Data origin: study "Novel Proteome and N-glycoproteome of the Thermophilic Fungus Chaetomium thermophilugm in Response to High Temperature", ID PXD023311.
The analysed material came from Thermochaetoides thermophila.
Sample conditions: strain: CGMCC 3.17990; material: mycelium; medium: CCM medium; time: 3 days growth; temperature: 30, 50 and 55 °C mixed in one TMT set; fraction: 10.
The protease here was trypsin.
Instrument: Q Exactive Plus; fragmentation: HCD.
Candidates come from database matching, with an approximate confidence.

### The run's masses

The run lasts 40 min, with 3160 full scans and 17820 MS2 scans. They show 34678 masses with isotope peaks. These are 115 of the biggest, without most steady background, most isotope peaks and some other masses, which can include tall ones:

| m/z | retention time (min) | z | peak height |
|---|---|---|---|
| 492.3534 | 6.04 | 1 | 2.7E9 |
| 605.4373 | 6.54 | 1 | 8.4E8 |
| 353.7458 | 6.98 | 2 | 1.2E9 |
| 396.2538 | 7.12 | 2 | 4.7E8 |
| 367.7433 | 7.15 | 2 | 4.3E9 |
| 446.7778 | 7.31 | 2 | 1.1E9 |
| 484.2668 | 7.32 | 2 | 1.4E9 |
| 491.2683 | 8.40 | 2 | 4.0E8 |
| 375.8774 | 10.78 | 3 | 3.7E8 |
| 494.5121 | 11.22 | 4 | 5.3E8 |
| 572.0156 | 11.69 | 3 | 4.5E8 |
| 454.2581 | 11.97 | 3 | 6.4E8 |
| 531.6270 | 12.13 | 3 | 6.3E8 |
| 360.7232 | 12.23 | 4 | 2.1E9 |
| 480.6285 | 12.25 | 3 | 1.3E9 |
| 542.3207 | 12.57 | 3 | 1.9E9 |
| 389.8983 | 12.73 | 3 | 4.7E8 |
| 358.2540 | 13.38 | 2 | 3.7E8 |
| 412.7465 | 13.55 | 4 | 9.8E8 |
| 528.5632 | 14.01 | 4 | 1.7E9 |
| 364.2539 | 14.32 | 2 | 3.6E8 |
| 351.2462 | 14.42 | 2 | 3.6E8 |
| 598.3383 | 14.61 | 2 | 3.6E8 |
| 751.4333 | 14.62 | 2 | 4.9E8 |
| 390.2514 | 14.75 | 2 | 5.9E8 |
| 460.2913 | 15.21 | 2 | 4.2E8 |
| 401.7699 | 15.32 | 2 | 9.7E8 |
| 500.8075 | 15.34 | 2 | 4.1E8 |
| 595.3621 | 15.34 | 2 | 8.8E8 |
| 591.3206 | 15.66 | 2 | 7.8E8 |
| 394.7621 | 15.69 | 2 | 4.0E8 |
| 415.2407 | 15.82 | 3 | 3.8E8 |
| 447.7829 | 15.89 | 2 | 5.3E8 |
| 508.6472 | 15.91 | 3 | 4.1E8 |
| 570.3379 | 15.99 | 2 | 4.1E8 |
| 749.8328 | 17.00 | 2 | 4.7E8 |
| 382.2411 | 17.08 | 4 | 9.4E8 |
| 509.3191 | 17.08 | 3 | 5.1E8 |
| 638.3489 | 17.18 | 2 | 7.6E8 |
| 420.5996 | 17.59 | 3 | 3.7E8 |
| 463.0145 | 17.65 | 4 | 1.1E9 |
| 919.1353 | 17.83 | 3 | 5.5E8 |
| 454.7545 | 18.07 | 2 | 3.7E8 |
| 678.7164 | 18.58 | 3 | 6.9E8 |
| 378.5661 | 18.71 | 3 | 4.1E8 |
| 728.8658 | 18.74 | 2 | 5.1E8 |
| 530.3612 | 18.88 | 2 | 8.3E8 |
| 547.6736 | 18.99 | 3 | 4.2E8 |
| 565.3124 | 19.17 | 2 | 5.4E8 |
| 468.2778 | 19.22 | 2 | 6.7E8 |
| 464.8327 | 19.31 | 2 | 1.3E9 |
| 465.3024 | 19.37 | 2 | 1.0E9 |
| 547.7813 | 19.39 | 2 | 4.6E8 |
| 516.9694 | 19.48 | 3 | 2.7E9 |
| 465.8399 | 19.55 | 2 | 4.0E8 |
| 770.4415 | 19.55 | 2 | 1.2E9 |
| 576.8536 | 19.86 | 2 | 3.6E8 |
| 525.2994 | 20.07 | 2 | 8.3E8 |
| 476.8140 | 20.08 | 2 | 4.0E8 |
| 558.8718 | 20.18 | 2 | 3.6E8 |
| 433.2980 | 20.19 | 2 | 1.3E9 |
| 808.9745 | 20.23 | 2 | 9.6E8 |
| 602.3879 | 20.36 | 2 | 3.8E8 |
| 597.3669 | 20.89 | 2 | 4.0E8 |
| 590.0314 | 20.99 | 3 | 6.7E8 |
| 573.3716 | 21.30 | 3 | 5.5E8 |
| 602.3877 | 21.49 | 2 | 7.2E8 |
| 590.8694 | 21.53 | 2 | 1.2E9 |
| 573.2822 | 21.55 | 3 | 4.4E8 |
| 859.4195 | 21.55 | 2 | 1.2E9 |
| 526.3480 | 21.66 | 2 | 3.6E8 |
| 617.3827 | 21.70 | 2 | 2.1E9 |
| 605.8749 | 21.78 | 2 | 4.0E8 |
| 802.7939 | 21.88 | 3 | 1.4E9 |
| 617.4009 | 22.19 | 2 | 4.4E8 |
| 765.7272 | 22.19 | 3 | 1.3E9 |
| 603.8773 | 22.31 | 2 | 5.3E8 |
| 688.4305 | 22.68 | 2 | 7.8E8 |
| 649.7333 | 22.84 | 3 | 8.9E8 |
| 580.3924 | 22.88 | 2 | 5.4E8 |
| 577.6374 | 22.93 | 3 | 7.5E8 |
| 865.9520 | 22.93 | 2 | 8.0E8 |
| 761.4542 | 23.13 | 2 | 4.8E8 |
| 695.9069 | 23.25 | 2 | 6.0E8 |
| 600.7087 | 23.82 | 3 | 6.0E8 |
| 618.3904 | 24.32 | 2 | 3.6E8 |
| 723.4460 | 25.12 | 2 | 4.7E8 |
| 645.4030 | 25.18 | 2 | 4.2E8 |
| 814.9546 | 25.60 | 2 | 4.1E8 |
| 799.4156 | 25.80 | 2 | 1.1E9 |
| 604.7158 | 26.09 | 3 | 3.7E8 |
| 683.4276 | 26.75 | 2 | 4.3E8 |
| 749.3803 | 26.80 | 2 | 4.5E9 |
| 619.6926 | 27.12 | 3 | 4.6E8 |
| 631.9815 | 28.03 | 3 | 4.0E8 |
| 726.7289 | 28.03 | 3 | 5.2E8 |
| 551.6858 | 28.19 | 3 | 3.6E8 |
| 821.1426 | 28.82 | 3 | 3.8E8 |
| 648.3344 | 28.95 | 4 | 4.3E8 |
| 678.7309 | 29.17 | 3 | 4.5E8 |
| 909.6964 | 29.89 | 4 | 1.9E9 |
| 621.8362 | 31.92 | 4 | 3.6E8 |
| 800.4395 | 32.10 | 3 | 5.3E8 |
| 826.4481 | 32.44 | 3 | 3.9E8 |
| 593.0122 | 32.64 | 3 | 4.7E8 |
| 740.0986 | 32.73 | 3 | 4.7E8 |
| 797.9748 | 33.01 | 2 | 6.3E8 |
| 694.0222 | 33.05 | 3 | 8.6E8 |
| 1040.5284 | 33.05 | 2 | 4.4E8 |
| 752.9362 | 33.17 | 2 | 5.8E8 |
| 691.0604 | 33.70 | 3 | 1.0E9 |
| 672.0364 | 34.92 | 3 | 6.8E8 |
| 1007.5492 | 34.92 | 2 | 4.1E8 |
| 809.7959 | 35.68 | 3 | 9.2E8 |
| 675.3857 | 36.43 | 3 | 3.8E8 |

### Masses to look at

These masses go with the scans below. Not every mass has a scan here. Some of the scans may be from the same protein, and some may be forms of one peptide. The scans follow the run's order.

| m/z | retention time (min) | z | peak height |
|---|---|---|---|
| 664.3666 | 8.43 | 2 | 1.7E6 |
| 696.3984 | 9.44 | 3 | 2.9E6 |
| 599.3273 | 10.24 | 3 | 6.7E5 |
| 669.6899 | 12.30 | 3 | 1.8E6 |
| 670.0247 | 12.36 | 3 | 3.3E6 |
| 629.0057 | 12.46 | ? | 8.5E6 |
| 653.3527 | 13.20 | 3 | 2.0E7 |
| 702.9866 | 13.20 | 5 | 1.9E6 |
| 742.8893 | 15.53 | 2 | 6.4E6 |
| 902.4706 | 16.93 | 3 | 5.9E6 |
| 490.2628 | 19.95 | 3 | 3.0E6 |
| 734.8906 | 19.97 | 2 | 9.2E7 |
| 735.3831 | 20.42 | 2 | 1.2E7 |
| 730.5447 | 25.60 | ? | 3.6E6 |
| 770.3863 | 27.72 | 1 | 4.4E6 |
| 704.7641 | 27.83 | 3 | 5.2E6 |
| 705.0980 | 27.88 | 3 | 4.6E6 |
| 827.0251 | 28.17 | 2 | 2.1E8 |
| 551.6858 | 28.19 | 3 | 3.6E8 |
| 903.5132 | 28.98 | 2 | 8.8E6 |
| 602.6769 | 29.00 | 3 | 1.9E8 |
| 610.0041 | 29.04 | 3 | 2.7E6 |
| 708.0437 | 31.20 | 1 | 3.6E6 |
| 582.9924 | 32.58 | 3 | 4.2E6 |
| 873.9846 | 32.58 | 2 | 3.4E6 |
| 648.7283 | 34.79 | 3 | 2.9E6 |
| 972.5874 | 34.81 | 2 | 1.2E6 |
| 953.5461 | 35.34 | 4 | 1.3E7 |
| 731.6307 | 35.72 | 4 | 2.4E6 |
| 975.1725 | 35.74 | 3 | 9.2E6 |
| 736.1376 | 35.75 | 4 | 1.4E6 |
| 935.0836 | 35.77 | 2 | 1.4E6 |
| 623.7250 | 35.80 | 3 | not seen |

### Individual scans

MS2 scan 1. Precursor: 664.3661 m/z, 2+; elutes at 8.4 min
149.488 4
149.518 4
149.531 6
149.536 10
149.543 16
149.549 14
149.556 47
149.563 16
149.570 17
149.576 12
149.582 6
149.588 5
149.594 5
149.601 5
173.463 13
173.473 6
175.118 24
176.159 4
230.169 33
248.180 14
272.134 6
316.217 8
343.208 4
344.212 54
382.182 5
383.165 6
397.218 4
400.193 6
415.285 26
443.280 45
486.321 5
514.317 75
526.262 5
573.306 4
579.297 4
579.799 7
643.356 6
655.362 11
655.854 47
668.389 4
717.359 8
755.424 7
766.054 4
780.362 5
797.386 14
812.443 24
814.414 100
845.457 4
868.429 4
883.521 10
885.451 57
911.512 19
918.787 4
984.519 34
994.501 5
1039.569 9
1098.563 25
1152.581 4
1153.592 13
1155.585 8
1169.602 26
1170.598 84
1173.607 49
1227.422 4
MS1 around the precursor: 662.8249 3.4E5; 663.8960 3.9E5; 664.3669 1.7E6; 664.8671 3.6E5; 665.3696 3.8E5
ID: [TMT6plex]-NVAPGSGVQNR
Confidence in the match: very high
Source protein: NOT2/NOT3/NOT5 C-terminal domain-containing protein (CTHT_0033050, G0S5I2, Chaetomium thermophilum)
Fragment ions: 175.118: y1, 230.169: intact tag, 272.134: y2-NH3, 316.217: a1, 344.212: b1, 400.193: y3-NH3, 415.285: a2, 443.280: b2, 486.321: a3, 514.317: b3, 526.262: internal-PGSGVQ, 573.306: y5, 655.362: p-H2O^2, 655.854: p-NH3^2, 668.389: b5, 717.359: y7, 755.424: b6, 797.386: y8-NH3, 812.443: b7, 814.414: y8, 868.429: y9-NH3, 883.521: a8, 885.451: y9, 911.512: b8, 984.519: y10, 1039.569: b9

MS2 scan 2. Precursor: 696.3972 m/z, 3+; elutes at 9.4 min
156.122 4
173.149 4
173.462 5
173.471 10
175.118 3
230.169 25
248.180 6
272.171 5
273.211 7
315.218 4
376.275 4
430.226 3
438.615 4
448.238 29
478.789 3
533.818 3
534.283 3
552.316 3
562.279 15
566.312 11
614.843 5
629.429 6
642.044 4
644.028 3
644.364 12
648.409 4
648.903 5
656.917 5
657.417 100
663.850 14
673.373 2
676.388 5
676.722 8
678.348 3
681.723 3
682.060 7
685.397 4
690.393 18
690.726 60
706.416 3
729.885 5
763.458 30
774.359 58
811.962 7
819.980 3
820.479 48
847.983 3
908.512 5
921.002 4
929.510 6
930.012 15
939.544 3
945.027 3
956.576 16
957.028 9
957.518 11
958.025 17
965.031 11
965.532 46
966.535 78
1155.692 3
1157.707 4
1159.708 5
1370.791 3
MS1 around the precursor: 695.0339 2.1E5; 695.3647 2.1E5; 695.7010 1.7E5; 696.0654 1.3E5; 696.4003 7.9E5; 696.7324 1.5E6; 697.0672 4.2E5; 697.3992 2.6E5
ID: [TMT6plex]-W[Dioxidation]NPDK[TMT6plex]PTEK[TMT6plex]PR
Confidence in the match: high
Source protein: Succinate dehydrogenase [ubiquinone] iron-sulfur subunit, mitochondrial (CTHT_0054850, G0SBU7, Chaetomium thermophilum)
Fragment ions: 175.118: y1, 230.169: intact tag, 272.171: y2, 315.218: y3^2, 448.238: b1, 478.789: y6^2, 534.283: a2, 562.279: b2, 566.312: b5^2, 614.843: b6^2, 629.429: y3, 648.409: y7-H2O^2, 648.903: y7-NH3^2, 657.417: y7^2, 690.393: p-H2O^3, 690.726: p-NH3^3, 706.416: y8-NH3^2, 729.885: b8^2, 763.458: y9^2, 774.359: b4, 811.962: y10-NH3^2, 820.479: y10^2, 908.512: b9^2, 939.544: y6-NH3, 956.576: y6

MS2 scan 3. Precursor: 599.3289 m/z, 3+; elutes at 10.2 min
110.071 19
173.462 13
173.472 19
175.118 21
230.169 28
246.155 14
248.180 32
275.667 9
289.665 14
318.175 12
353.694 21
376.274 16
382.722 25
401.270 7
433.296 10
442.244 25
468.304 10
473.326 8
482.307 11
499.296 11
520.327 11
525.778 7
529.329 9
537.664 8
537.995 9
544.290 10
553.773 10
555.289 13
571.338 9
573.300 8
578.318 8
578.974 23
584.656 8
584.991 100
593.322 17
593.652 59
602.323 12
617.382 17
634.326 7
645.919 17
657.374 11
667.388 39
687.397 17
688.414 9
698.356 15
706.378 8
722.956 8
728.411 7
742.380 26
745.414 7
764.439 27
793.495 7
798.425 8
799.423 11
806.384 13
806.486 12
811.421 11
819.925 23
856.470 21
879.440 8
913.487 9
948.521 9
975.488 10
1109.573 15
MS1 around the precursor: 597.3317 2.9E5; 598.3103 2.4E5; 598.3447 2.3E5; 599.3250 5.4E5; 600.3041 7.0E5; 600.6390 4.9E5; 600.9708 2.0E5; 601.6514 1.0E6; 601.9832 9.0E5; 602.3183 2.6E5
ID: [TMT6plex]-NPHGAIGN[Deamidated]DAPSGK[TMT6plex] isolated at M+2
Confidence in the match: low
Not ruled out: [TMT6plex]-NPHGAIGNDAPSGK[TMT6plex] isolated at M+3, low
A deamidated peptide is hard to tell from a heavier isotope of the unmodified one.
Source protein: NOT2/NOT3/NOT5 C-terminal domain-containing protein (CTHT_0033050, G0S5I2, Chaetomium thermophilum)
Fragment ions for the leading candidate: 110.071: imm. H, 230.169: intact tag, 289.665: b3^2, 318.175: b4^2, 353.694: b5^2, 376.274: y1, 433.296: y2, 520.327: y3, 553.773: b9^2, 578.318: b3, 617.382: y4, 688.414: y5, 706.378: b5, 975.488: y8

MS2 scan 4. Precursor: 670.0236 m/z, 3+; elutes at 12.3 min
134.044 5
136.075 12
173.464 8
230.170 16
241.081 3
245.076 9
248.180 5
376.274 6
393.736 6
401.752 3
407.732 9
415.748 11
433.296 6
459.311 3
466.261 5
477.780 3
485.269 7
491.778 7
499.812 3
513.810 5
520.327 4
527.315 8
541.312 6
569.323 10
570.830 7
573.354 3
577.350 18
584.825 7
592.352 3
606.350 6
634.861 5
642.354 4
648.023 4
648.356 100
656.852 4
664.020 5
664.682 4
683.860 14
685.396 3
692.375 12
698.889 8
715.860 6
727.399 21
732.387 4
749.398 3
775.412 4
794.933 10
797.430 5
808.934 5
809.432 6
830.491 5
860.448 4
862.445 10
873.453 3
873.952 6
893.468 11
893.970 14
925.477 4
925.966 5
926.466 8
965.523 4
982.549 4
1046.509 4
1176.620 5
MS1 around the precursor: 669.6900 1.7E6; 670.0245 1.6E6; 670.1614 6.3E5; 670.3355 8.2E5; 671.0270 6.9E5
ID: [TMT6plex]-LGREEPAVSM[Oxidation]DGSGK[TMT6plex] isolated at M+1
Confidence in the match: very high
Source protein: Coatomer subunit beta' (CTHT_0037490, G0S7Y9, Chaetomium thermophilum)
Fragment ions: 230.170: intact tag, 376.274: y1, 407.732: b5^2, 433.296: y2, 491.778: b7^2, 520.327: y3, 541.312: b8^2, 577.350: y4, 584.825: b9^2, 648.356: p-CH4SO^3, 692.375: y5, 715.860: b11^2, 775.412: y6-CH4SO, 797.430: b5-NH3, 862.445: y7-CH4SO, 965.523: b7-NH3, 982.549: b7

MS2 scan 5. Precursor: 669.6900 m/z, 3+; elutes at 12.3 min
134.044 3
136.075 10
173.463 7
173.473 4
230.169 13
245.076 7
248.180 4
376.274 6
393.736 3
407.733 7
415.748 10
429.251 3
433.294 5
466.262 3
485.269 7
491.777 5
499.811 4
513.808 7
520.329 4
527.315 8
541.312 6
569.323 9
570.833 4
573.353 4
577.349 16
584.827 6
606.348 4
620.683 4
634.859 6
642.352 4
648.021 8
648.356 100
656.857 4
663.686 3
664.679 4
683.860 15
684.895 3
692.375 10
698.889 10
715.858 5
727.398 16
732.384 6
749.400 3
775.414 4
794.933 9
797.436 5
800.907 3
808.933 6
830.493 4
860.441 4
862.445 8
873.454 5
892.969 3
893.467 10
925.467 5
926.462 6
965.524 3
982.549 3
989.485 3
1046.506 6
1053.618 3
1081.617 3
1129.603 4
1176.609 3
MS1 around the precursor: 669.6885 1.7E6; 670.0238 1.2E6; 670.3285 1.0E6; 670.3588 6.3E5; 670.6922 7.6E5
ID: [TMT6plex]-LGREEPAVSM[Oxidation]DGSGK[TMT6plex]
Confidence in the match: very high
Source protein: Coatomer subunit beta' (CTHT_0037490, G0S7Y9, Chaetomium thermophilum)
Fragment ions: 230.169: intact tag, 376.274: y1, 407.733: b5^2, 433.294: y2, 491.777: b7^2, 520.329: y3, 541.312: b8^2, 577.349: y4, 584.827: b9^2, 648.356: p-CH4SO^3, 663.686: p-H2O^3, 692.375: y5, 715.858: b11^2, 775.414: y6-CH4SO, 797.436: b5-NH3, 862.445: y7-CH4SO, 965.524: b7-NH3, 982.549: b7, 1053.618: a8, 1081.617: b8, 1129.603: y10-CH4SO

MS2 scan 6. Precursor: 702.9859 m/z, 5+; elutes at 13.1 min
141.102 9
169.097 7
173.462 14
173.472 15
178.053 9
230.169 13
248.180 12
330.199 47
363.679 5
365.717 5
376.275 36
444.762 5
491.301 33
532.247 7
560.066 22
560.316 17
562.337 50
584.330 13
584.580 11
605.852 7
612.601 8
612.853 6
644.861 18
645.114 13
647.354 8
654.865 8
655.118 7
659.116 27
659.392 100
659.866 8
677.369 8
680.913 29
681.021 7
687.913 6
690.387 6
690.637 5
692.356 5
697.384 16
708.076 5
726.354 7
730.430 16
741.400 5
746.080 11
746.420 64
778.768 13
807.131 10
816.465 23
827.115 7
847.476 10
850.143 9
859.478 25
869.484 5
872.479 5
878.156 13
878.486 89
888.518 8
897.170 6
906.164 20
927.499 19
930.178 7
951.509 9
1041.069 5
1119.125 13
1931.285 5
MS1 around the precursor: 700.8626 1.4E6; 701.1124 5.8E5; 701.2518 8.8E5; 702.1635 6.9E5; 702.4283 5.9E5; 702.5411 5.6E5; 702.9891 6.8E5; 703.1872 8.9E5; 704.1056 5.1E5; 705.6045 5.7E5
ID: [TMT6plex]-GK[TMT6plex]EDEK[TMT6plex]PTRPPAQDPLEGM[Oxidation]APADK[TMT6plex] isolated at M+1
Confidence in the match: very high
Source protein: NOT2/NOT3/NOT5 C-terminal domain-containing protein (CTHT_0033050, G0S5I2, Chaetomium thermophilum)
Fragment ions: 141.102: internal-PA-CO, 169.097: internal-PA, 230.169: intact tag, 330.199: y4^2, 365.717: y5^2, 376.275: y1, 444.762: b4^2, 491.301: y2, 562.337: y3, 659.392: y4, 687.913: b6^2, 708.076: b13^3, 730.430: y5, 746.420: b14^3, 778.768: b15^3, 816.465: b16^3, 859.478: b17^3, 878.486: b18^3, 888.518: b4, 927.499: b19^3, 1119.125: b14^2

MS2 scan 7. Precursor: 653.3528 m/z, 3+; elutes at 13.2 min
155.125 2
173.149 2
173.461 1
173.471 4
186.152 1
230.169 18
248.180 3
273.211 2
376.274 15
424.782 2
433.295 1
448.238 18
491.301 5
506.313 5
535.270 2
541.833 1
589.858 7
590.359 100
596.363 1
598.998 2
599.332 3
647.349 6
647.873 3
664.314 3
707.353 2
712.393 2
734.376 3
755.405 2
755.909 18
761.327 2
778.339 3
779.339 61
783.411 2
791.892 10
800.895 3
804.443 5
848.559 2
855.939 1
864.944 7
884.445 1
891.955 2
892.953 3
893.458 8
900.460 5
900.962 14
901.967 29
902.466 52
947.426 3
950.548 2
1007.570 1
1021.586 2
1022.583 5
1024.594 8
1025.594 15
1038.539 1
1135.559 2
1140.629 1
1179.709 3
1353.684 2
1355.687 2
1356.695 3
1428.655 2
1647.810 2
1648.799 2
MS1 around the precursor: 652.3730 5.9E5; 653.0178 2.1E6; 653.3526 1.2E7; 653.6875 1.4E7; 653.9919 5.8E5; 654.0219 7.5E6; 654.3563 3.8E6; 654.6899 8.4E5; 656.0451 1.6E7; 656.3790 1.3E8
ID: [TMT6plex]-W[Dioxidation]SEDPAYK[TMT6plex]DK[TMT6plex]
Confidence in the match: high
Source protein: Thioredoxin (CTHT_0037020, G0S7P1, Chaetomium thermophilum)
Fragment ions: 230.169: intact tag, 376.274: y1, 424.782: y3^2, 448.238: b1, 491.301: y2, 506.313: y4^2, 535.270: b2, 541.833: y5^2, 590.359: y6^2, 647.349: p-H2O^3, 647.873: y7^2, 664.314: b3, 712.393: y8^2, 734.376: b8^2, 755.909: y9^2, 761.327: b4-H2O, 779.339: b4, 791.892: b9^2, 804.443: internal-PAYK[TMT6plex]D, 848.559: y3, 947.426: b6, 1179.709: y6

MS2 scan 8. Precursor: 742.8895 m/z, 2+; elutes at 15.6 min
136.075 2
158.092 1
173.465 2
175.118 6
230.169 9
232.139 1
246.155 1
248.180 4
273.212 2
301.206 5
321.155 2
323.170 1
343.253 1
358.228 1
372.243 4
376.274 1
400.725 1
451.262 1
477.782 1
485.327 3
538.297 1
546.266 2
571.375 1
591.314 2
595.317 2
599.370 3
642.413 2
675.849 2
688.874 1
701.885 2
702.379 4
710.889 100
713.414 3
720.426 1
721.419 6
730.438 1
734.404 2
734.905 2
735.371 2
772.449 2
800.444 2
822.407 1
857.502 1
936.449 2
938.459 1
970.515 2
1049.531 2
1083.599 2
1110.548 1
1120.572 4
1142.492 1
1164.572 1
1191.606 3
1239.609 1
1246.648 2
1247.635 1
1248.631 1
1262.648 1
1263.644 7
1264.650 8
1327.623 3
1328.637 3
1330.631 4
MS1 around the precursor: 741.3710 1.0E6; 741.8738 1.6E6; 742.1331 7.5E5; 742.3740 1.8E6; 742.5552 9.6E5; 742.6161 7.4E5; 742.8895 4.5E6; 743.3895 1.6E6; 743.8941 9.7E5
ID: [TMT6plex]-AALNNSM[Oxidation]SLYR
Confidence in the match: high
Source protein: Succinate dehydrogenase [ubiquinone] iron-sulfur subunit, mitochondrial (CTHT_0054850, G0SBU7, Chaetomium thermophilum)
Fragment ions: 136.075: imm. Y, 158.092: y1-NH3, 175.118: y1, 230.169: intact tag, 273.212: a1, 301.206: b1, 321.155: y2-NH3, 372.243: b2, 451.262: y3, 485.327: b3, 538.297: y4, 571.375: a4, 599.370: b4, 710.889: p-CH4SO^2, 713.414: b5, 772.449: a6, 800.444: b6, 822.407: y7-CH4SO, 936.449: y8-CH4SO, 970.515: b8-CH4SO, 1049.531: y9-CH4SO, 1083.599: b9-CH4SO, 1120.572: y10-CH4SO

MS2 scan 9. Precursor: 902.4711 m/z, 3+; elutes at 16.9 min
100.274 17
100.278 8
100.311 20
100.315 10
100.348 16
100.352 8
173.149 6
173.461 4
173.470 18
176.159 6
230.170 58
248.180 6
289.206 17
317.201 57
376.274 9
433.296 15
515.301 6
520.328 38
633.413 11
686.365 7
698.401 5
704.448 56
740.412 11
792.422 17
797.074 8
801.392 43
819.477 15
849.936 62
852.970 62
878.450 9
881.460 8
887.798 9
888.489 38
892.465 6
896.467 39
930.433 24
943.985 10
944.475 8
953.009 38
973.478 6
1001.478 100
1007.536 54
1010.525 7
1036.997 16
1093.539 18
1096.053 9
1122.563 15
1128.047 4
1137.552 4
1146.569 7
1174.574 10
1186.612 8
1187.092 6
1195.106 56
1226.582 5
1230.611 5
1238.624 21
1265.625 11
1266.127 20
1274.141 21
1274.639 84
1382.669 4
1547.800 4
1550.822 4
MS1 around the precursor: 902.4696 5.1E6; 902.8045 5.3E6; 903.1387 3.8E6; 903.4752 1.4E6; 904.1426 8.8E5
ID: [TMT6plex]-SPTGNDEAPQK[TMT6plex]DGMDAISGK[TMT6plex]
Confidence in the match: very high
Source protein: NOT2/NOT3/NOT5 C-terminal domain-containing protein (CTHT_0033050, G0S5I2, Chaetomium thermophilum)
Fragment ions: 230.170: intact tag, 289.206: a1, 317.201: b1, 376.274: y1, 433.296: y2, 515.301: b3, 520.328: y3, 633.413: y4, 686.365: b5, 698.401: internal-PQK[TMT6plex]D, 704.448: y5, 740.412: y10^2, 792.422: b11^2, 797.074: y19^3, 801.392: b6, 819.477: y6, 849.936: b12^2, 852.970: y12^2, 878.450: b13^2, 888.489: y13^2, 896.467: p-H2O^3, 930.433: b7, 953.009: y14^2, 973.478: a8, 1001.478: b8, 1007.536: y8, 1010.525: y15^2, 1036.997: b16^2, 1093.539: b17^2, 1096.053: y17^2, 1122.563: y9, 1128.047: b18-H2O^2, 1146.569: y18^2, 1195.106: y19^2, 1226.582: b10

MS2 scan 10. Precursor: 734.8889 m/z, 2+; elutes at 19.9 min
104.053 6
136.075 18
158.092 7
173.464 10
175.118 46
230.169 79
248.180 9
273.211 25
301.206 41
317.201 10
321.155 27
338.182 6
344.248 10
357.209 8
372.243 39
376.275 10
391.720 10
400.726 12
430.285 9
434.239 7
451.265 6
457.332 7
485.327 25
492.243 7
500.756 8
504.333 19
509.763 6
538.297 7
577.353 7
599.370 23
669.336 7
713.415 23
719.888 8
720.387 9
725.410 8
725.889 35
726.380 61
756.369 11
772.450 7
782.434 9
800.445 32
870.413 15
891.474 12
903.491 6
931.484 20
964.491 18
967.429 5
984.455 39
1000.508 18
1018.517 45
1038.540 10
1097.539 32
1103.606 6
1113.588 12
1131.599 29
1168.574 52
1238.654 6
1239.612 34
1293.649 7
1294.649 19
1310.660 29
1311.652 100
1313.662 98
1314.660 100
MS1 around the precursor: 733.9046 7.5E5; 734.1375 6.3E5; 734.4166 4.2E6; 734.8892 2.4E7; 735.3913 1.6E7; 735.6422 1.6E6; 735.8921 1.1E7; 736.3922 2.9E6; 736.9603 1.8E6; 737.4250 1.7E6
Relative to scan 8, this peptide measures about 16.00 Da lighter. Shared peaks include scan 8's b2, b3, b4, b5, b6, y1, y3 and y4.
ID: [TMT6plex]-AALNNSMSLYR
Confidence in the match: very high
Source protein: Succinate dehydrogenase [ubiquinone] iron-sulfur subunit, mitochondrial (CTHT_0054850, G0SBU7, Chaetomium thermophilum)
Fragment ions: 104.053: imm. M, 136.075: imm. Y, 158.092: y1-NH3, 175.118: y1, 230.169: intact tag, 273.211: a1, 301.206: b1, 321.155: y2-NH3, 338.182: y2, 344.248: a2, 372.243: b2, 434.239: y3-NH3, 451.265: y3, 457.332: a3, 485.327: b3, 538.297: y4, 599.370: b4, 669.336: y5, 713.415: b5, 725.889: p-H2O^2, 726.380: p-NH3^2, 756.369: y6, 772.450: a6, 782.434: b6-H2O, 800.445: b6, 870.413: y7, 903.491: a7, 931.484: b7, 967.429: y8-NH3, 984.455: y8, 1000.508: b8-H2O, 1018.517: b8, 1097.539: y9, 1103.606: a9, 1113.588: b9-H2O, 1131.599: b9, 1168.574: y10

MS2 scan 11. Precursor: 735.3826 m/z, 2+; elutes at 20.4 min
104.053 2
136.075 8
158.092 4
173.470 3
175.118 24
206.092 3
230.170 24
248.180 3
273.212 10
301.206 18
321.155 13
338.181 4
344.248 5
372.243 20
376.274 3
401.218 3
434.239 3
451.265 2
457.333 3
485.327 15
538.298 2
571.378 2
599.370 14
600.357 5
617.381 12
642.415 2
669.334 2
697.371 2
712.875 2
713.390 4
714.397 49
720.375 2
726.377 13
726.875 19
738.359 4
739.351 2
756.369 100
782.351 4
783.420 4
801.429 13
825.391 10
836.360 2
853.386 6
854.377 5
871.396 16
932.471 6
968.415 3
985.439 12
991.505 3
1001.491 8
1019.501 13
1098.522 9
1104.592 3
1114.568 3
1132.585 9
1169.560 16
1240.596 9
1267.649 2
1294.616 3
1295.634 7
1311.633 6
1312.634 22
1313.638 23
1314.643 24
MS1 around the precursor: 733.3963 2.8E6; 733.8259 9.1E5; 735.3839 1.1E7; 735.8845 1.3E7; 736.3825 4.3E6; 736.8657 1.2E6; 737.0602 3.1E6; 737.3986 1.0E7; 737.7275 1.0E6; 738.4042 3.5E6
Compared with scan 10, this peptide measures about 0.99 Da heavier. Recurring here: scan 10's b3, b4, y1, y2, y3, y4, y5 and y6. Moved by the same mass: that scan's b5 to 714.397, b6 to 801.429, b7 to 932.471, b8 to 1019.501, b9 to 1132.585.
ID: [TMT6plex]-AALNN[Deamidated]SMSLYR
Confidence in the match: very high
Source protein: Succinate dehydrogenase [ubiquinone] iron-sulfur subunit, mitochondrial (CTHT_0054850, G0SBU7, Chaetomium thermophilum)
Fragment ions: 104.053: imm. M, 136.075: imm. Y, 158.092: y1-NH3, 175.118: y1, 230.170: intact tag, 273.212: a1, 301.206: b1, 321.155: y2-NH3, 338.181: y2, 344.248: a2, 372.243: b2, 434.239: y3-NH3, 451.265: y3, 457.333: a3, 485.327: b3, 538.298: y4, 571.378: a4, 599.370: b4, 669.334: y5, 697.371: b5-NH3, 714.397: b5, 726.377: p-H2O^2, 726.875: p-NH3^2, 738.359: y6-H2O, 756.369: y6, 783.420: b6-H2O, 801.429: b6, 853.386: y7-H2O, 854.377: y7-NH3, 871.396: y7, 932.471: b7, 968.415: y8-NH3, 985.439: y8, 991.505: a8, 1001.491: b8-H2O, 1019.501: b8, 1098.522: y9, 1104.592: a9, 1114.568: b9-H2O, 1132.585: b9, 1169.560: y10

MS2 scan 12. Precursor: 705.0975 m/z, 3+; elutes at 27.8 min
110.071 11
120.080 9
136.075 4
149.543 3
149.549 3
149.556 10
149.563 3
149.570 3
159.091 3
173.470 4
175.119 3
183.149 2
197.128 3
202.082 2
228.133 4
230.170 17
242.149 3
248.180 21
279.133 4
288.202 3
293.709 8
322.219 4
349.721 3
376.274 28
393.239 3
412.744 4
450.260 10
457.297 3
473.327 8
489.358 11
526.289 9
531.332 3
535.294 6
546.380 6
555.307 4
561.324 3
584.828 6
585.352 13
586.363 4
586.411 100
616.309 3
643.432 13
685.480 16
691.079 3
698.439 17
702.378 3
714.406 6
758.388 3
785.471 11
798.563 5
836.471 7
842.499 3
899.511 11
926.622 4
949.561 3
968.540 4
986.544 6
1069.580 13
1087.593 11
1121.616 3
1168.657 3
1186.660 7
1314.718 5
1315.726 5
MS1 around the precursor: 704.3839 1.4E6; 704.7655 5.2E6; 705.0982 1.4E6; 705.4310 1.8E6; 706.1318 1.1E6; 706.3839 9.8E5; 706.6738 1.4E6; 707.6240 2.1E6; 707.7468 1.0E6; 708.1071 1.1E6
ID: [TMT6plex]-NLQISGGSTVQLVPLK[TMT6plex] isolated at M+1
Confidence in the match: very high
Source protein: Endo-1,3(4)-beta-glucanase-like protein (CTHT_0047340, G0S9V7, Chaetomium thermophilum)
Fragment ions: 197.128: internal-VP, 202.082: internal-SGG, 228.133: internal-VQ, 230.170: intact tag, 242.149: internal-LQ, 293.709: y3^2, 376.274: y1, 457.297: b2, 489.358: y2, 585.352: b3, 586.411: y3, 685.480: y4, 698.439: b4, 785.471: b5, 798.563: y5, 842.499: b6, 899.511: b7, 926.622: y6, 968.540: b8-H2O, 986.544: b8, 1069.580: b9-H2O, 1087.593: b9, 1168.657: b10-H2O, 1186.660: b10, 1314.718: b11, 1315.726: b11 13C

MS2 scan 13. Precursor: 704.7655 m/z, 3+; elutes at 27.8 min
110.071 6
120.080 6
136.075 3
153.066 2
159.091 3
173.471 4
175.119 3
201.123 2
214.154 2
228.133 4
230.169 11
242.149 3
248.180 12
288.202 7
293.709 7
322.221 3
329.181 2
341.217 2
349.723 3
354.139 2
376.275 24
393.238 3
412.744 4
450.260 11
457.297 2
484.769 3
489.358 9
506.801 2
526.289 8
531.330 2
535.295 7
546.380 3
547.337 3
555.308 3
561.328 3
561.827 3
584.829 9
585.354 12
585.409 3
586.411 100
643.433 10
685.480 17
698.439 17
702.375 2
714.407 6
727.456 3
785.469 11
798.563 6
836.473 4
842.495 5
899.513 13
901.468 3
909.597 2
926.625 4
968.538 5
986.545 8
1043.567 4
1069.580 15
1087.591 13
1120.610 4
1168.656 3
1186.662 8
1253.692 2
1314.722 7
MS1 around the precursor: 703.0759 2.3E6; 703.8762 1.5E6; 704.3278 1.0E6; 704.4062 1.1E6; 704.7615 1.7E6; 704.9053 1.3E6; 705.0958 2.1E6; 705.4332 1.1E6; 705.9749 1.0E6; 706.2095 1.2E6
ID: [TMT6plex]-NLQISGGSTVQLVPLK[TMT6plex]
Confidence in the match: very high
Source protein: Endo-1,3(4)-beta-glucanase-like protein (CTHT_0047340, G0S9V7, Chaetomium thermophilum)
Fragment ions: 201.123: internal-IS, 214.154: internal-LQ-CO, 228.133: internal-VQ, 230.169: intact tag, 242.149: internal-LQ, 293.709: y3^2, 329.181: internal-QIS, 341.217: internal-VQL, 376.275: y1, 457.297: b2, 489.358: y2, 585.354: b3, 586.411: y3, 685.480: y4, 698.439: b4, 785.469: b5, 798.563: y5, 842.495: b6, 899.513: b7, 909.597: y6-NH3, 926.625: y6, 968.538: b8-H2O, 986.545: b8, 1069.580: b9-H2O, 1087.591: b9, 1168.656: b10-H2O, 1186.662: b10, 1314.722: b11

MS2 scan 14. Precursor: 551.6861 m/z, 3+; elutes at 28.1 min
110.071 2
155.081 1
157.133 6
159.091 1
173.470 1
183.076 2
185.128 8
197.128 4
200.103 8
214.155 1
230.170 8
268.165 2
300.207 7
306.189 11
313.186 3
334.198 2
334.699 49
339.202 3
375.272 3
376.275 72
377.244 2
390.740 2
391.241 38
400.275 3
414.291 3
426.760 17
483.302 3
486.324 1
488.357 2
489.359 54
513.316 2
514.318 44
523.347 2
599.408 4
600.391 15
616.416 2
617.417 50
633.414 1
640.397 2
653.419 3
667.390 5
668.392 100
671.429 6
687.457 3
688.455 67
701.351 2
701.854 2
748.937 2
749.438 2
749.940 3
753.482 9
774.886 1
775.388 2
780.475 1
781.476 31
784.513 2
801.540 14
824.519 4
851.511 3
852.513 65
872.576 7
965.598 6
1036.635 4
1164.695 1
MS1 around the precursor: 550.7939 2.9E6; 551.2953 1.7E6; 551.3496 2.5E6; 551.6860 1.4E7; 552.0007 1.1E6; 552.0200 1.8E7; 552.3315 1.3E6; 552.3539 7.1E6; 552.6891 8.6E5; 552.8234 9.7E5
ID: [TMT6plex]-GLNPGLAIAQIK[TMT6plex]
Confidence in the match: very high
Source protein: Succinate dehydrogenase [ubiquinone] iron-sulfur subunit, mitochondrial (CTHT_0054850, G0SBU7, Chaetomium thermophilum)
Fragment ions: 155.081: internal-PG, 157.133: internal-LA-CO, 185.128: internal-LA, 200.103: internal-AQ, 230.170: intact tag, 268.165: internal-PGL, 313.186: internal-IAQ, 339.202: internal-PGLA, 376.275: y1, 400.275: b2, 486.324: a3, 489.359: y2, 514.318: b3, 599.408: y3-H2O, 600.391: y3-NH3, 617.417: y3, 640.397: a5, 668.392: b5, 671.429: y4-NH3, 688.455: y4, 753.482: a6, 781.476: b6, 784.513: y5-NH3, 801.540: y5, 824.519: a7, 852.513: b7, 872.576: y6, 965.598: b8, 1036.635: b9, 1164.695: b10

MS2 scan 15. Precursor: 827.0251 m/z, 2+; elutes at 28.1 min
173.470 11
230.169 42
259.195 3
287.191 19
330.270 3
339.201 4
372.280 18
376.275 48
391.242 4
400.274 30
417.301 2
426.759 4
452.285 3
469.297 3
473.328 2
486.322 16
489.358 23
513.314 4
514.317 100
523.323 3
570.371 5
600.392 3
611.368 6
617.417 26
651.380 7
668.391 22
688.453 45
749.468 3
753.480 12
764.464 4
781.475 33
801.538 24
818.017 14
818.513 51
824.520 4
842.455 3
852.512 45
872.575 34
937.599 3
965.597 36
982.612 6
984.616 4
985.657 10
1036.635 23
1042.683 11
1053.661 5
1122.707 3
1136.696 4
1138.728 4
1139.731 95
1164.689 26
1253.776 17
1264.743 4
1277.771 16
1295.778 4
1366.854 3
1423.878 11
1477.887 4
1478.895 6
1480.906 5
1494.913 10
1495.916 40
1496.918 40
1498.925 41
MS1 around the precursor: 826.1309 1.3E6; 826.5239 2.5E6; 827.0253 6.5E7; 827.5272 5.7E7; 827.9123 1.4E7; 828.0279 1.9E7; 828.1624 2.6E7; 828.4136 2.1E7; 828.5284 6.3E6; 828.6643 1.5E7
Same neutral mass as scan 14, in a different charge state and at about the same time. The peaks in common include scan 14's b9, b10, y1, y2, y3, y4, y5 and y6.
ID: [TMT6plex]-GLNPGLAIAQIK[TMT6plex]
Confidence in the match: very high
Source protein: Succinate dehydrogenase [ubiquinone] iron-sulfur subunit, mitochondrial (CTHT_0054850, G0SBU7, Chaetomium thermophilum)
Fragment ions: 230.169: intact tag, 259.195: a1, 287.191: b1, 339.201: internal-PGLA, 372.280: a2, 376.275: y1, 400.274: b2, 452.285: internal-PGLAI, 486.322: a3, 489.358: y2, 514.317: b3, 523.323: internal-PGLAIA, 570.371: y9^2, 600.392: y3-NH3, 611.368: b4, 617.417: y3, 668.391: b5, 688.453: y4, 753.480: a6, 781.475: b6, 801.538: y5, 818.017: p-H2O^2, 818.513: p-NH3^2, 824.520: a7, 852.512: b7, 872.575: y6, 937.599: a8, 965.597: b8, 985.657: y7, 1036.635: b9, 1042.683: y8, 1122.707: y9-NH3, 1136.696: a10, 1139.731: y9, 1164.689: b10, 1253.776: y10, 1277.771: b11, 1366.854: y11

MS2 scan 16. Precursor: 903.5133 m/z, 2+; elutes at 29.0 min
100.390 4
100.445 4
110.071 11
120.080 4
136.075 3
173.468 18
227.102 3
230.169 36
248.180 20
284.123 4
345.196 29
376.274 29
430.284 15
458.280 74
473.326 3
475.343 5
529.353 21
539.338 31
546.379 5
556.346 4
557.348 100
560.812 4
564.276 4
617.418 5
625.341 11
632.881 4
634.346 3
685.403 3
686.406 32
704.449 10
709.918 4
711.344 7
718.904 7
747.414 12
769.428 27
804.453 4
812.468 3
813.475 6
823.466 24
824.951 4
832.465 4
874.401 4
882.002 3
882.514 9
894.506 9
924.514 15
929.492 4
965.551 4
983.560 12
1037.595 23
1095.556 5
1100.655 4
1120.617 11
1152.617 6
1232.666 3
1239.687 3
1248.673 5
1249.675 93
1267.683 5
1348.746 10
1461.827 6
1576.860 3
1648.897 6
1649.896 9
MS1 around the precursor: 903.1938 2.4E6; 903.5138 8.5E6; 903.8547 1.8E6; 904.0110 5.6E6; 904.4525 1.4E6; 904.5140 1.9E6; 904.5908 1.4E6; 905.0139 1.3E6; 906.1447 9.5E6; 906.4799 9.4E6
ID: [TMT6plex]-DLVPDLTHFYK[TMT6plex]
Confidence in the match: very high
Source protein: Succinate dehydrogenase [ubiquinone] iron-sulfur subunit, mitochondrial (CTHT_0054850, G0SBU7, Chaetomium thermophilum)
Fragment ions: 110.071: imm. H, 120.080: imm. F, 136.075: imm. Y, 230.169: intact tag, 345.196: b1, 376.274: y1, 430.284: a2, 458.280: b2, 529.353: a3, 539.338: y2, 557.348: b3, 560.812: b8^2, 564.276: internal-PDLTH, 625.341: y8^2, 634.346: b9^2, 686.406: y3, 711.344: internal-PDLTHF, 769.428: b5, 823.466: y4, 882.514: b6, 894.506: p-H2O^2, 924.514: y5, 965.551: b7-H2O, 983.560: b7, 1037.595: y6, 1120.617: b8, 1152.617: y7, 1239.687: a9, 1249.675: y8, 1267.683: b9, 1348.746: y9, 1461.827: y10

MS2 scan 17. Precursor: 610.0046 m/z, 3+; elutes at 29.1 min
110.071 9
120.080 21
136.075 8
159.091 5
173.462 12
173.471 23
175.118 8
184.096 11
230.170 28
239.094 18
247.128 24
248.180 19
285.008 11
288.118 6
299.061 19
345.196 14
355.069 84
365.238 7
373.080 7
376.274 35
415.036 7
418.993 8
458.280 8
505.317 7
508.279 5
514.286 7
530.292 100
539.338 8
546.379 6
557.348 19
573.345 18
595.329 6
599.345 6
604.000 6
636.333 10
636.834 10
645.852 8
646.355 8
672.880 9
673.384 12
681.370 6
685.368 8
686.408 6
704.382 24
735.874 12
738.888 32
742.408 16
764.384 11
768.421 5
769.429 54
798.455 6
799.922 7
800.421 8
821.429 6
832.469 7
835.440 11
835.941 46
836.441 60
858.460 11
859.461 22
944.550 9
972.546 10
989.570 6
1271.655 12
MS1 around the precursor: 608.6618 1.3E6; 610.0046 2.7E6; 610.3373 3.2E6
ID: no reliable match

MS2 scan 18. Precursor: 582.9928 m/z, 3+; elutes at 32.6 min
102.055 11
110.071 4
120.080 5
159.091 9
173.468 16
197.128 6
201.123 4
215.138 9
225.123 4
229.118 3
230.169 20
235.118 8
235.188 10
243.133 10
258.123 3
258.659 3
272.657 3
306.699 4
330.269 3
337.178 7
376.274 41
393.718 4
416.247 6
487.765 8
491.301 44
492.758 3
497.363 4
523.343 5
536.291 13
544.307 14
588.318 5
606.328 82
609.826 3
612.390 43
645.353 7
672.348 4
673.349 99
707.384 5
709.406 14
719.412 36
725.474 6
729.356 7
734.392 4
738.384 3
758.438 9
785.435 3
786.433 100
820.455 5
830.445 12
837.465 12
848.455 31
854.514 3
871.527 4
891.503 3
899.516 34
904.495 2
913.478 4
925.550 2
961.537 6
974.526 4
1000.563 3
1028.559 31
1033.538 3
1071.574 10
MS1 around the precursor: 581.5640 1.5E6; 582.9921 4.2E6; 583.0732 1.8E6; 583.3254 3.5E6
ID: [TMT6plex]-WQELIELDDK[TMT6plex]
Confidence in the match: very high
Source protein: RNA-binding protein VTS1 (CTHT_0027430, G0S749, Chaetomium thermophilum)
Fragment ions: 102.055: imm. E, 159.091: imm. W, 201.123: internal-LD-CO, 215.138: internal-EL-CO, 225.123: internal-EL-H2O, 229.118: internal-LD, 230.169: intact tag, 243.133: internal-EL, 376.274: y1, 416.247: b1, 491.301: y2, 544.307: b2, 588.318: y3-H2O, 606.328: y3, 645.353: a3, 673.349: b3, 719.412: y4, 758.438: a4, 786.433: b4, 830.445: y5-H2O, 848.455: y5, 871.527: a5, 899.516: b5, 961.537: y6, 1000.563: a6, 1028.559: b6

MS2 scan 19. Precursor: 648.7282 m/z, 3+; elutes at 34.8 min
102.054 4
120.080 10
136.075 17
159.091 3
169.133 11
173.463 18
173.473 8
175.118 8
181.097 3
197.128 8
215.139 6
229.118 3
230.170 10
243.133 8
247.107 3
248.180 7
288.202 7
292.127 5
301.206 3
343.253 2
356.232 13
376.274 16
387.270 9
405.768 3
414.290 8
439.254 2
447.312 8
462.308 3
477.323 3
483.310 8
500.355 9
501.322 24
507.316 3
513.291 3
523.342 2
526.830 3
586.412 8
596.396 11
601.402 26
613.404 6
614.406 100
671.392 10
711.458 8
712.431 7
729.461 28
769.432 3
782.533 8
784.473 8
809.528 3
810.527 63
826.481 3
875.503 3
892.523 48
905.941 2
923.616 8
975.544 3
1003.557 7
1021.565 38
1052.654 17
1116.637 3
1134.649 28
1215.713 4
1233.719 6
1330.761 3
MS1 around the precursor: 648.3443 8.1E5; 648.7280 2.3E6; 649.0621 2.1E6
ID: [TMT6plex]-ALSLPVLEYQTLVLR
Confidence in the match: very high
Source protein: Coatomer subunit beta' (CTHT_0037490, G0S7Y9, Chaetomium thermophilum)
Fragment ions: 102.054: imm. E, 136.075: imm. Y, 169.133: internal-PV-CO, 175.118: y1, 197.128: internal-PV, 215.139: internal-TL, 230.170: intact tag, 243.133: internal-LE, 288.202: y2, 292.127: internal-YQ, 301.206: b1, 356.232: y6-H2O^2, 387.270: y3, 414.290: b2, 439.254: internal-PVLE, 483.310: b3-H2O, 500.355: y4, 501.322: b3, 586.412: a4, 596.396: b4-H2O, 601.402: y5, 614.406: b4, 711.458: b5, 712.431: y6-NH3, 729.461: y6, 782.533: a6, 810.527: b6, 875.503: y7-NH3, 892.523: y7, 923.616: b7, 1003.557: y8-H2O, 1021.565: y8, 1052.654: b8, 1116.637: y9-H2O, 1134.649: y9, 1215.713: b9, 1233.719: y10, 1330.761: y11

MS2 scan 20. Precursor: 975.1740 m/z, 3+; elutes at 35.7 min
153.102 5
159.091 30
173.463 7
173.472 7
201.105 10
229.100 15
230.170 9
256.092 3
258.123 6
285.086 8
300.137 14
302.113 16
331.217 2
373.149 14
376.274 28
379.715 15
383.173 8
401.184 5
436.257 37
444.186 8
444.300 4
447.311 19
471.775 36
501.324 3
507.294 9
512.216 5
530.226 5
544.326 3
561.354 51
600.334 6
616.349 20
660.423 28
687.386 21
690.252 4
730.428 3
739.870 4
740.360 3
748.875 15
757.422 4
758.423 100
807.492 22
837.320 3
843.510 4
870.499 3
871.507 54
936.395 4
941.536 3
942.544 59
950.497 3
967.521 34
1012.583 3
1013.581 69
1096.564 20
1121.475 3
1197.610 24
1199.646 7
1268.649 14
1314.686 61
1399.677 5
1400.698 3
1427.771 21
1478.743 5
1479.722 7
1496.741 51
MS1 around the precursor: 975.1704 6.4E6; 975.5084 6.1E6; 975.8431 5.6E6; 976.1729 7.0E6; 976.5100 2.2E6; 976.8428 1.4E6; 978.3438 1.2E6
ID: [TMT6plex]-TLGDAALAAWDIPMATEC[Carbamidomethyl]FVNAK[TMT6plex]
Confidence in the match: very high
Source protein: Coatomer subunit beta' (CTHT_0037490, G0S7Y9, Chaetomium thermophilum)
Fragment ions: 159.091: imm. W, 201.105: internal-PM-CO, 229.100: internal-PM, 230.170: intact tag, 258.123: internal-AW, 300.137: internal-PMA, 302.113: internal-WD, 331.217: b1, 373.149: internal-AWD, 376.274: y1, 401.184: internal-PMAT, 444.186: internal-AAWD, 444.300: b2, 447.311: y2, 501.324: b3, 530.226: internal-PMATE, 544.326: y3-NH3, 561.354: y3, 616.349: b4, 660.423: y4, 687.386: b5, 690.252: internal-PMATEC[Carbamidomethyl], 730.428: a6, 739.870: y11-H2O^2, 740.360: y11-NH3^2, 748.875: y11^2, 758.423: b6, 807.492: y5, 843.510: a7, 871.507: b7, 942.544: b8, 950.497: y6-NH3, 967.521: y6, 1013.581: b9, 1096.564: y7, 1197.610: y8, 1268.649: y9, 1314.686: b11, 1399.677: y10, 1427.771: b12, 1478.743: y11-H2O, 1479.722: y11-NH3, 1496.741: y11

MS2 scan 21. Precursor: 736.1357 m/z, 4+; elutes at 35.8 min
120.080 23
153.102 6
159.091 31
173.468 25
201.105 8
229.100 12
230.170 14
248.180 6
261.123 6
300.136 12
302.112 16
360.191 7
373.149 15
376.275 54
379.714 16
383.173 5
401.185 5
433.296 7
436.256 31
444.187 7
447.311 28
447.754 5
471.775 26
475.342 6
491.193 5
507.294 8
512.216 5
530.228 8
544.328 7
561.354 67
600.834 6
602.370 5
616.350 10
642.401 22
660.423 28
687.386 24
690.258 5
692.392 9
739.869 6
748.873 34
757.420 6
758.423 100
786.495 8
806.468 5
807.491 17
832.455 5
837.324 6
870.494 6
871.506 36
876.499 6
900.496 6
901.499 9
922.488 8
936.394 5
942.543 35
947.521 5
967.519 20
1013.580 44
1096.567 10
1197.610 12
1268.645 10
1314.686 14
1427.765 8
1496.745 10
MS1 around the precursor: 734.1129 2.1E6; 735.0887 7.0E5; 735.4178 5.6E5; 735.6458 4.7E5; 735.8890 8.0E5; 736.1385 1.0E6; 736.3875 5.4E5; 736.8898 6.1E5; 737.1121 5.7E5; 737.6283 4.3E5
ID: [TMT6plex]-TLGDAALAAWDIPM[Oxidation]ATEC[Carbamidomethyl]FVNAK[TMT6plex] isolated at M+2
Confidence in the match: high
Source protein: Coatomer subunit beta' (CTHT_0037490, G0S7Y9, Chaetomium thermophilum)
Fragment ions: 120.080: imm. F, 159.091: imm. W, 230.170: intact tag, 302.112: internal-WD, 373.149: internal-AWD, 376.275: y1, 444.187: internal-AAWD, 447.311: y2, 544.328: y3-NH3, 561.354: y3, 616.350: b4, 660.423: y4, 687.386: b5, 758.423: b6, 807.491: y5, 871.506: b7, 942.543: b8, 967.519: y6, 1013.580: b9, 1096.567: y7, 1197.610: y8, 1268.645: y9, 1314.686: b11, 1427.765: b12

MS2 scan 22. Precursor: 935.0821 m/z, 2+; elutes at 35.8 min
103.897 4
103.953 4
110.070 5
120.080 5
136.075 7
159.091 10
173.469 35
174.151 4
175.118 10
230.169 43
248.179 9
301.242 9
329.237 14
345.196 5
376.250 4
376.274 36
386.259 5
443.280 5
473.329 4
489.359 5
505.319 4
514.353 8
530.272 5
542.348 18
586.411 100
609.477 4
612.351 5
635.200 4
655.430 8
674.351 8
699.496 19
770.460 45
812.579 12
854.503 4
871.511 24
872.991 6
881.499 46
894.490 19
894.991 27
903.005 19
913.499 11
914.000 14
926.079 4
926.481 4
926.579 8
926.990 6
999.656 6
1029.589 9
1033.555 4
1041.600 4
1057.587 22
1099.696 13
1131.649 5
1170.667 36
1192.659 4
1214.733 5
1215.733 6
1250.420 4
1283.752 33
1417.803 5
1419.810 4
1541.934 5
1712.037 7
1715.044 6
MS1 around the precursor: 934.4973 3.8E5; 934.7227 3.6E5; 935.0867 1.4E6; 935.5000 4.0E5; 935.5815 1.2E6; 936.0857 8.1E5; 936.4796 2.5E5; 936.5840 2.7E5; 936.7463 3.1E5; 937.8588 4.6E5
ID: [TMT6plex]-VGGVLDTWLLPLK[TMT6plex]
Confidence in the match: very high
Source protein: Carbonic anhydrase (CTHT_0042540, G0SAJ8, Chaetomium thermophilum)
Fragment ions: 159.091: imm. W, 230.169: intact tag, 301.242: a1, 329.237: b1, 376.274: y1, 386.259: b2, 443.280: b3, 489.359: y2, 514.353: a4, 542.348: b4, 586.411: y3, 655.430: b5, 699.496: y4, 770.460: b6, 812.579: y5, 871.511: b7, 926.079: p-H2O^2, 926.579: p-H2O^2 13C, 1029.589: a8, 1057.587: b8, 1099.696: y7, 1170.667: b9, 1214.733: y8, 1215.733: y8 13C, 1283.752: b10

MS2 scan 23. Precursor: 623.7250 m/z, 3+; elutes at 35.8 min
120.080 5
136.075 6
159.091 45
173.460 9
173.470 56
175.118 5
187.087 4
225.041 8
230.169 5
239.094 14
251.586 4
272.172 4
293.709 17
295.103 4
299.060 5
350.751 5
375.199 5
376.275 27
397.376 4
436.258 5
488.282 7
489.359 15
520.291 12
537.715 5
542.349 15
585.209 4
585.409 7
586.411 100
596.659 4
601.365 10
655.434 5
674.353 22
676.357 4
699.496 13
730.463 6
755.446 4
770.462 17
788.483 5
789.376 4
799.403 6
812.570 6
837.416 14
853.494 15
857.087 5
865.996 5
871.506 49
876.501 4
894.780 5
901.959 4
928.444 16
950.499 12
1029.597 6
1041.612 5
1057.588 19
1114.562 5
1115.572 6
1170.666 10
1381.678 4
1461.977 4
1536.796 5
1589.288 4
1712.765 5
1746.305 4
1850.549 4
The same neutral mass as scan 22, at another charge and at about the same time. Recurring here: that scan's b6, b7, b8, b9, y1, y2, y3 and y4.
ID: [TMT6plex]-VGGVLDTWLLPLK[TMT6plex]
Confidence in the match: very high
Source protein: Carbonic anhydrase (CTHT_0042540, G0SAJ8, Chaetomium thermophilum)
Fragment ions: 159.091: imm. W, 230.169: intact tag, 293.709: y3^2, 376.275: y1, 489.359: y2, 542.349: b4, 586.411: y3, 655.434: b5, 699.496: y4, 770.462: b6, 853.494: b7-H2O, 871.506: b7, 1029.597: a8, 1057.588: b8, 1170.666: b9

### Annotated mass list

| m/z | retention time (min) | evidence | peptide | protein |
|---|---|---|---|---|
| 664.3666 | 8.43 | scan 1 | [TMT6plex]-NVAPGSGVQNR | NOT2/NOT3/NOT5 C-terminal domain-containing protein (G0S5I2) |
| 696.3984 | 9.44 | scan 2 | [TMT6plex]-W[Dioxidation]NPDK[TMT6plex]PTEK[TMT6plex]PR | Succinate dehydrogenase [ubiquinone] iron-sulfur subunit, mitochondrial (G0SBU7) |
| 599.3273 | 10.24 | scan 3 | [TMT6plex]-NPHGAIGN[Deamidated]DAPSGK[TMT6plex] isolated at M+2 (uncertain) | NOT2/NOT3/NOT5 C-terminal domain-containing protein (G0S5I2) |
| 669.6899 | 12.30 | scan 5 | [TMT6plex]-LGREEPAVSM[Oxidation]DGSGK[TMT6plex] | Coatomer subunit beta' (G0S7Y9) |
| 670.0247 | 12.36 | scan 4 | [TMT6plex]-LGREEPAVSM[Oxidation]DGSGK[TMT6plex] isolated at M+1 | Coatomer subunit beta' (G0S7Y9) |
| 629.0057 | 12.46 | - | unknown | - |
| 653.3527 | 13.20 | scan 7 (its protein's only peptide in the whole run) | [TMT6plex]-W[Dioxidation]SEDPAYK[TMT6plex]DK[TMT6plex] | Thioredoxin (G0S7P1) (rests on one peptide) |
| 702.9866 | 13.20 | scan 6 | [TMT6plex]-GK[TMT6plex]EDEK[TMT6plex]PTRPPAQDPLEGM[Oxidation]APADK[TMT6plex] isolated at M+1 | NOT2/NOT3/NOT5 C-terminal domain-containing protein (G0S5I2) |
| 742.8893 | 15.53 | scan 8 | [TMT6plex]-AALNNSM[Oxidation]SLYR | Succinate dehydrogenase [ubiquinone] iron-sulfur subunit, mitochondrial (G0SBU7) |
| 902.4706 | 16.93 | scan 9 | [TMT6plex]-SPTGNDEAPQK[TMT6plex]DGMDAISGK[TMT6plex] | NOT2/NOT3/NOT5 C-terminal domain-containing protein (G0S5I2) |
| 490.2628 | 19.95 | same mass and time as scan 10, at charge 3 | [TMT6plex]-AALNNSMSLYR | Succinate dehydrogenase [ubiquinone] iron-sulfur subunit, mitochondrial (G0SBU7) |
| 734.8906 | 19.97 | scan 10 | [TMT6plex]-AALNNSMSLYR | Succinate dehydrogenase [ubiquinone] iron-sulfur subunit, mitochondrial (G0SBU7) |
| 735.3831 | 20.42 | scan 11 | [TMT6plex]-AALNN[Deamidated]SMSLYR | Succinate dehydrogenase [ubiquinone] iron-sulfur subunit, mitochondrial (G0SBU7) |
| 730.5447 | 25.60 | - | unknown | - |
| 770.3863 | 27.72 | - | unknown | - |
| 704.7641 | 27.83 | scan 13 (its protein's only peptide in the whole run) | [TMT6plex]-NLQISGGSTVQLVPLK[TMT6plex] | Endo-1,3(4)-beta-glucanase-like protein (G0S9V7) (rests on one peptide) |
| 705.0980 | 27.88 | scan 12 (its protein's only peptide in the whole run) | [TMT6plex]-NLQISGGSTVQLVPLK[TMT6plex] isolated at M+1 | Endo-1,3(4)-beta-glucanase-like protein (G0S9V7) (rests on one peptide) |
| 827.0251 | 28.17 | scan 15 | [TMT6plex]-GLNPGLAIAQIK[TMT6plex] | Succinate dehydrogenase [ubiquinone] iron-sulfur subunit, mitochondrial (G0SBU7) |
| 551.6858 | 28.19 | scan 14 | [TMT6plex]-GLNPGLAIAQIK[TMT6plex] | Succinate dehydrogenase [ubiquinone] iron-sulfur subunit, mitochondrial (G0SBU7) |
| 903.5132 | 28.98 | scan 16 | [TMT6plex]-DLVPDLTHFYK[TMT6plex] | Succinate dehydrogenase [ubiquinone] iron-sulfur subunit, mitochondrial (G0SBU7) |
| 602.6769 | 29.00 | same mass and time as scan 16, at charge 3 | [TMT6plex]-DLVPDLTHFYK[TMT6plex] | Succinate dehydrogenase [ubiquinone] iron-sulfur subunit, mitochondrial (G0SBU7) |
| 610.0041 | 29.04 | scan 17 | unknown | - |
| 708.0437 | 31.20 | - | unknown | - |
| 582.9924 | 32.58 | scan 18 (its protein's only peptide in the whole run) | [TMT6plex]-WQELIELDDK[TMT6plex] | RNA-binding protein VTS1 (G0S749) (rests on one peptide) |
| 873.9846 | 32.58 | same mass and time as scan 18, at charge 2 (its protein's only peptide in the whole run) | [TMT6plex]-WQELIELDDK[TMT6plex] | RNA-binding protein VTS1 (G0S749) (rests on one peptide) |
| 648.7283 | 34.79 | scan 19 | [TMT6plex]-ALSLPVLEYQTLVLR | Coatomer subunit beta' (G0S7Y9) |
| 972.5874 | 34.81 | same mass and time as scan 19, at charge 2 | [TMT6plex]-ALSLPVLEYQTLVLR | Coatomer subunit beta' (G0S7Y9) |
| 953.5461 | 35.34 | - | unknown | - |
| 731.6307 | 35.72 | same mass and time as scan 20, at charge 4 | [TMT6plex]-TLGDAALAAWDIPMATEC[Carbamidomethyl]FVNAK[TMT6plex] | Coatomer subunit beta' (G0S7Y9) |
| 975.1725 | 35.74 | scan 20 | [TMT6plex]-TLGDAALAAWDIPMATEC[Carbamidomethyl]FVNAK[TMT6plex] | Coatomer subunit beta' (G0S7Y9) |
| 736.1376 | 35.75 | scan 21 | [TMT6plex]-TLGDAALAAWDIPM[Oxidation]ATEC[Carbamidomethyl]FVNAK[TMT6plex] isolated at M+2 | Coatomer subunit beta' (G0S7Y9) |
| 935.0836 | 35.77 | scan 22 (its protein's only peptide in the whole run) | [TMT6plex]-VGGVLDTWLLPLK[TMT6plex] | Carbonic anhydrase (G0SAJ8) (rests on one peptide) |
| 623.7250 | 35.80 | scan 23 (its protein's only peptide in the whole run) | [TMT6plex]-VGGVLDTWLLPLK[TMT6plex] | Carbonic anhydrase (G0SAJ8) (rests on one peptide) |

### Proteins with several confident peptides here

- Scans 1, 3, 6 and 9: 4 peptides of NOT2/NOT3/NOT5 C-terminal domain-containing protein (CTHT_0033050, G0S5I2, Chaetomium thermophilum). These scans cover residues 94-104 and 136-193 of its 367 residues.
- Scans 2, 8, 10, 11, 14, 15 and 16: 4 peptides of Succinate dehydrogenase [ubiquinone] iron-sulfur subunit, mitochondrial (CTHT_0054850, G0SBU7, Chaetomium thermophilum). These scans cover residues 63-73, 154-164, 247-257 and 271-282 of its 287 residues.
- Scans 4, 5, 19, 20 and 21: 3 peptides of Coatomer subunit beta' (CTHT_0037490, G0S7Y9, Chaetomium thermophilum). These scans cover residues 298-312, 585-599 and 671-693 of its 833 residues.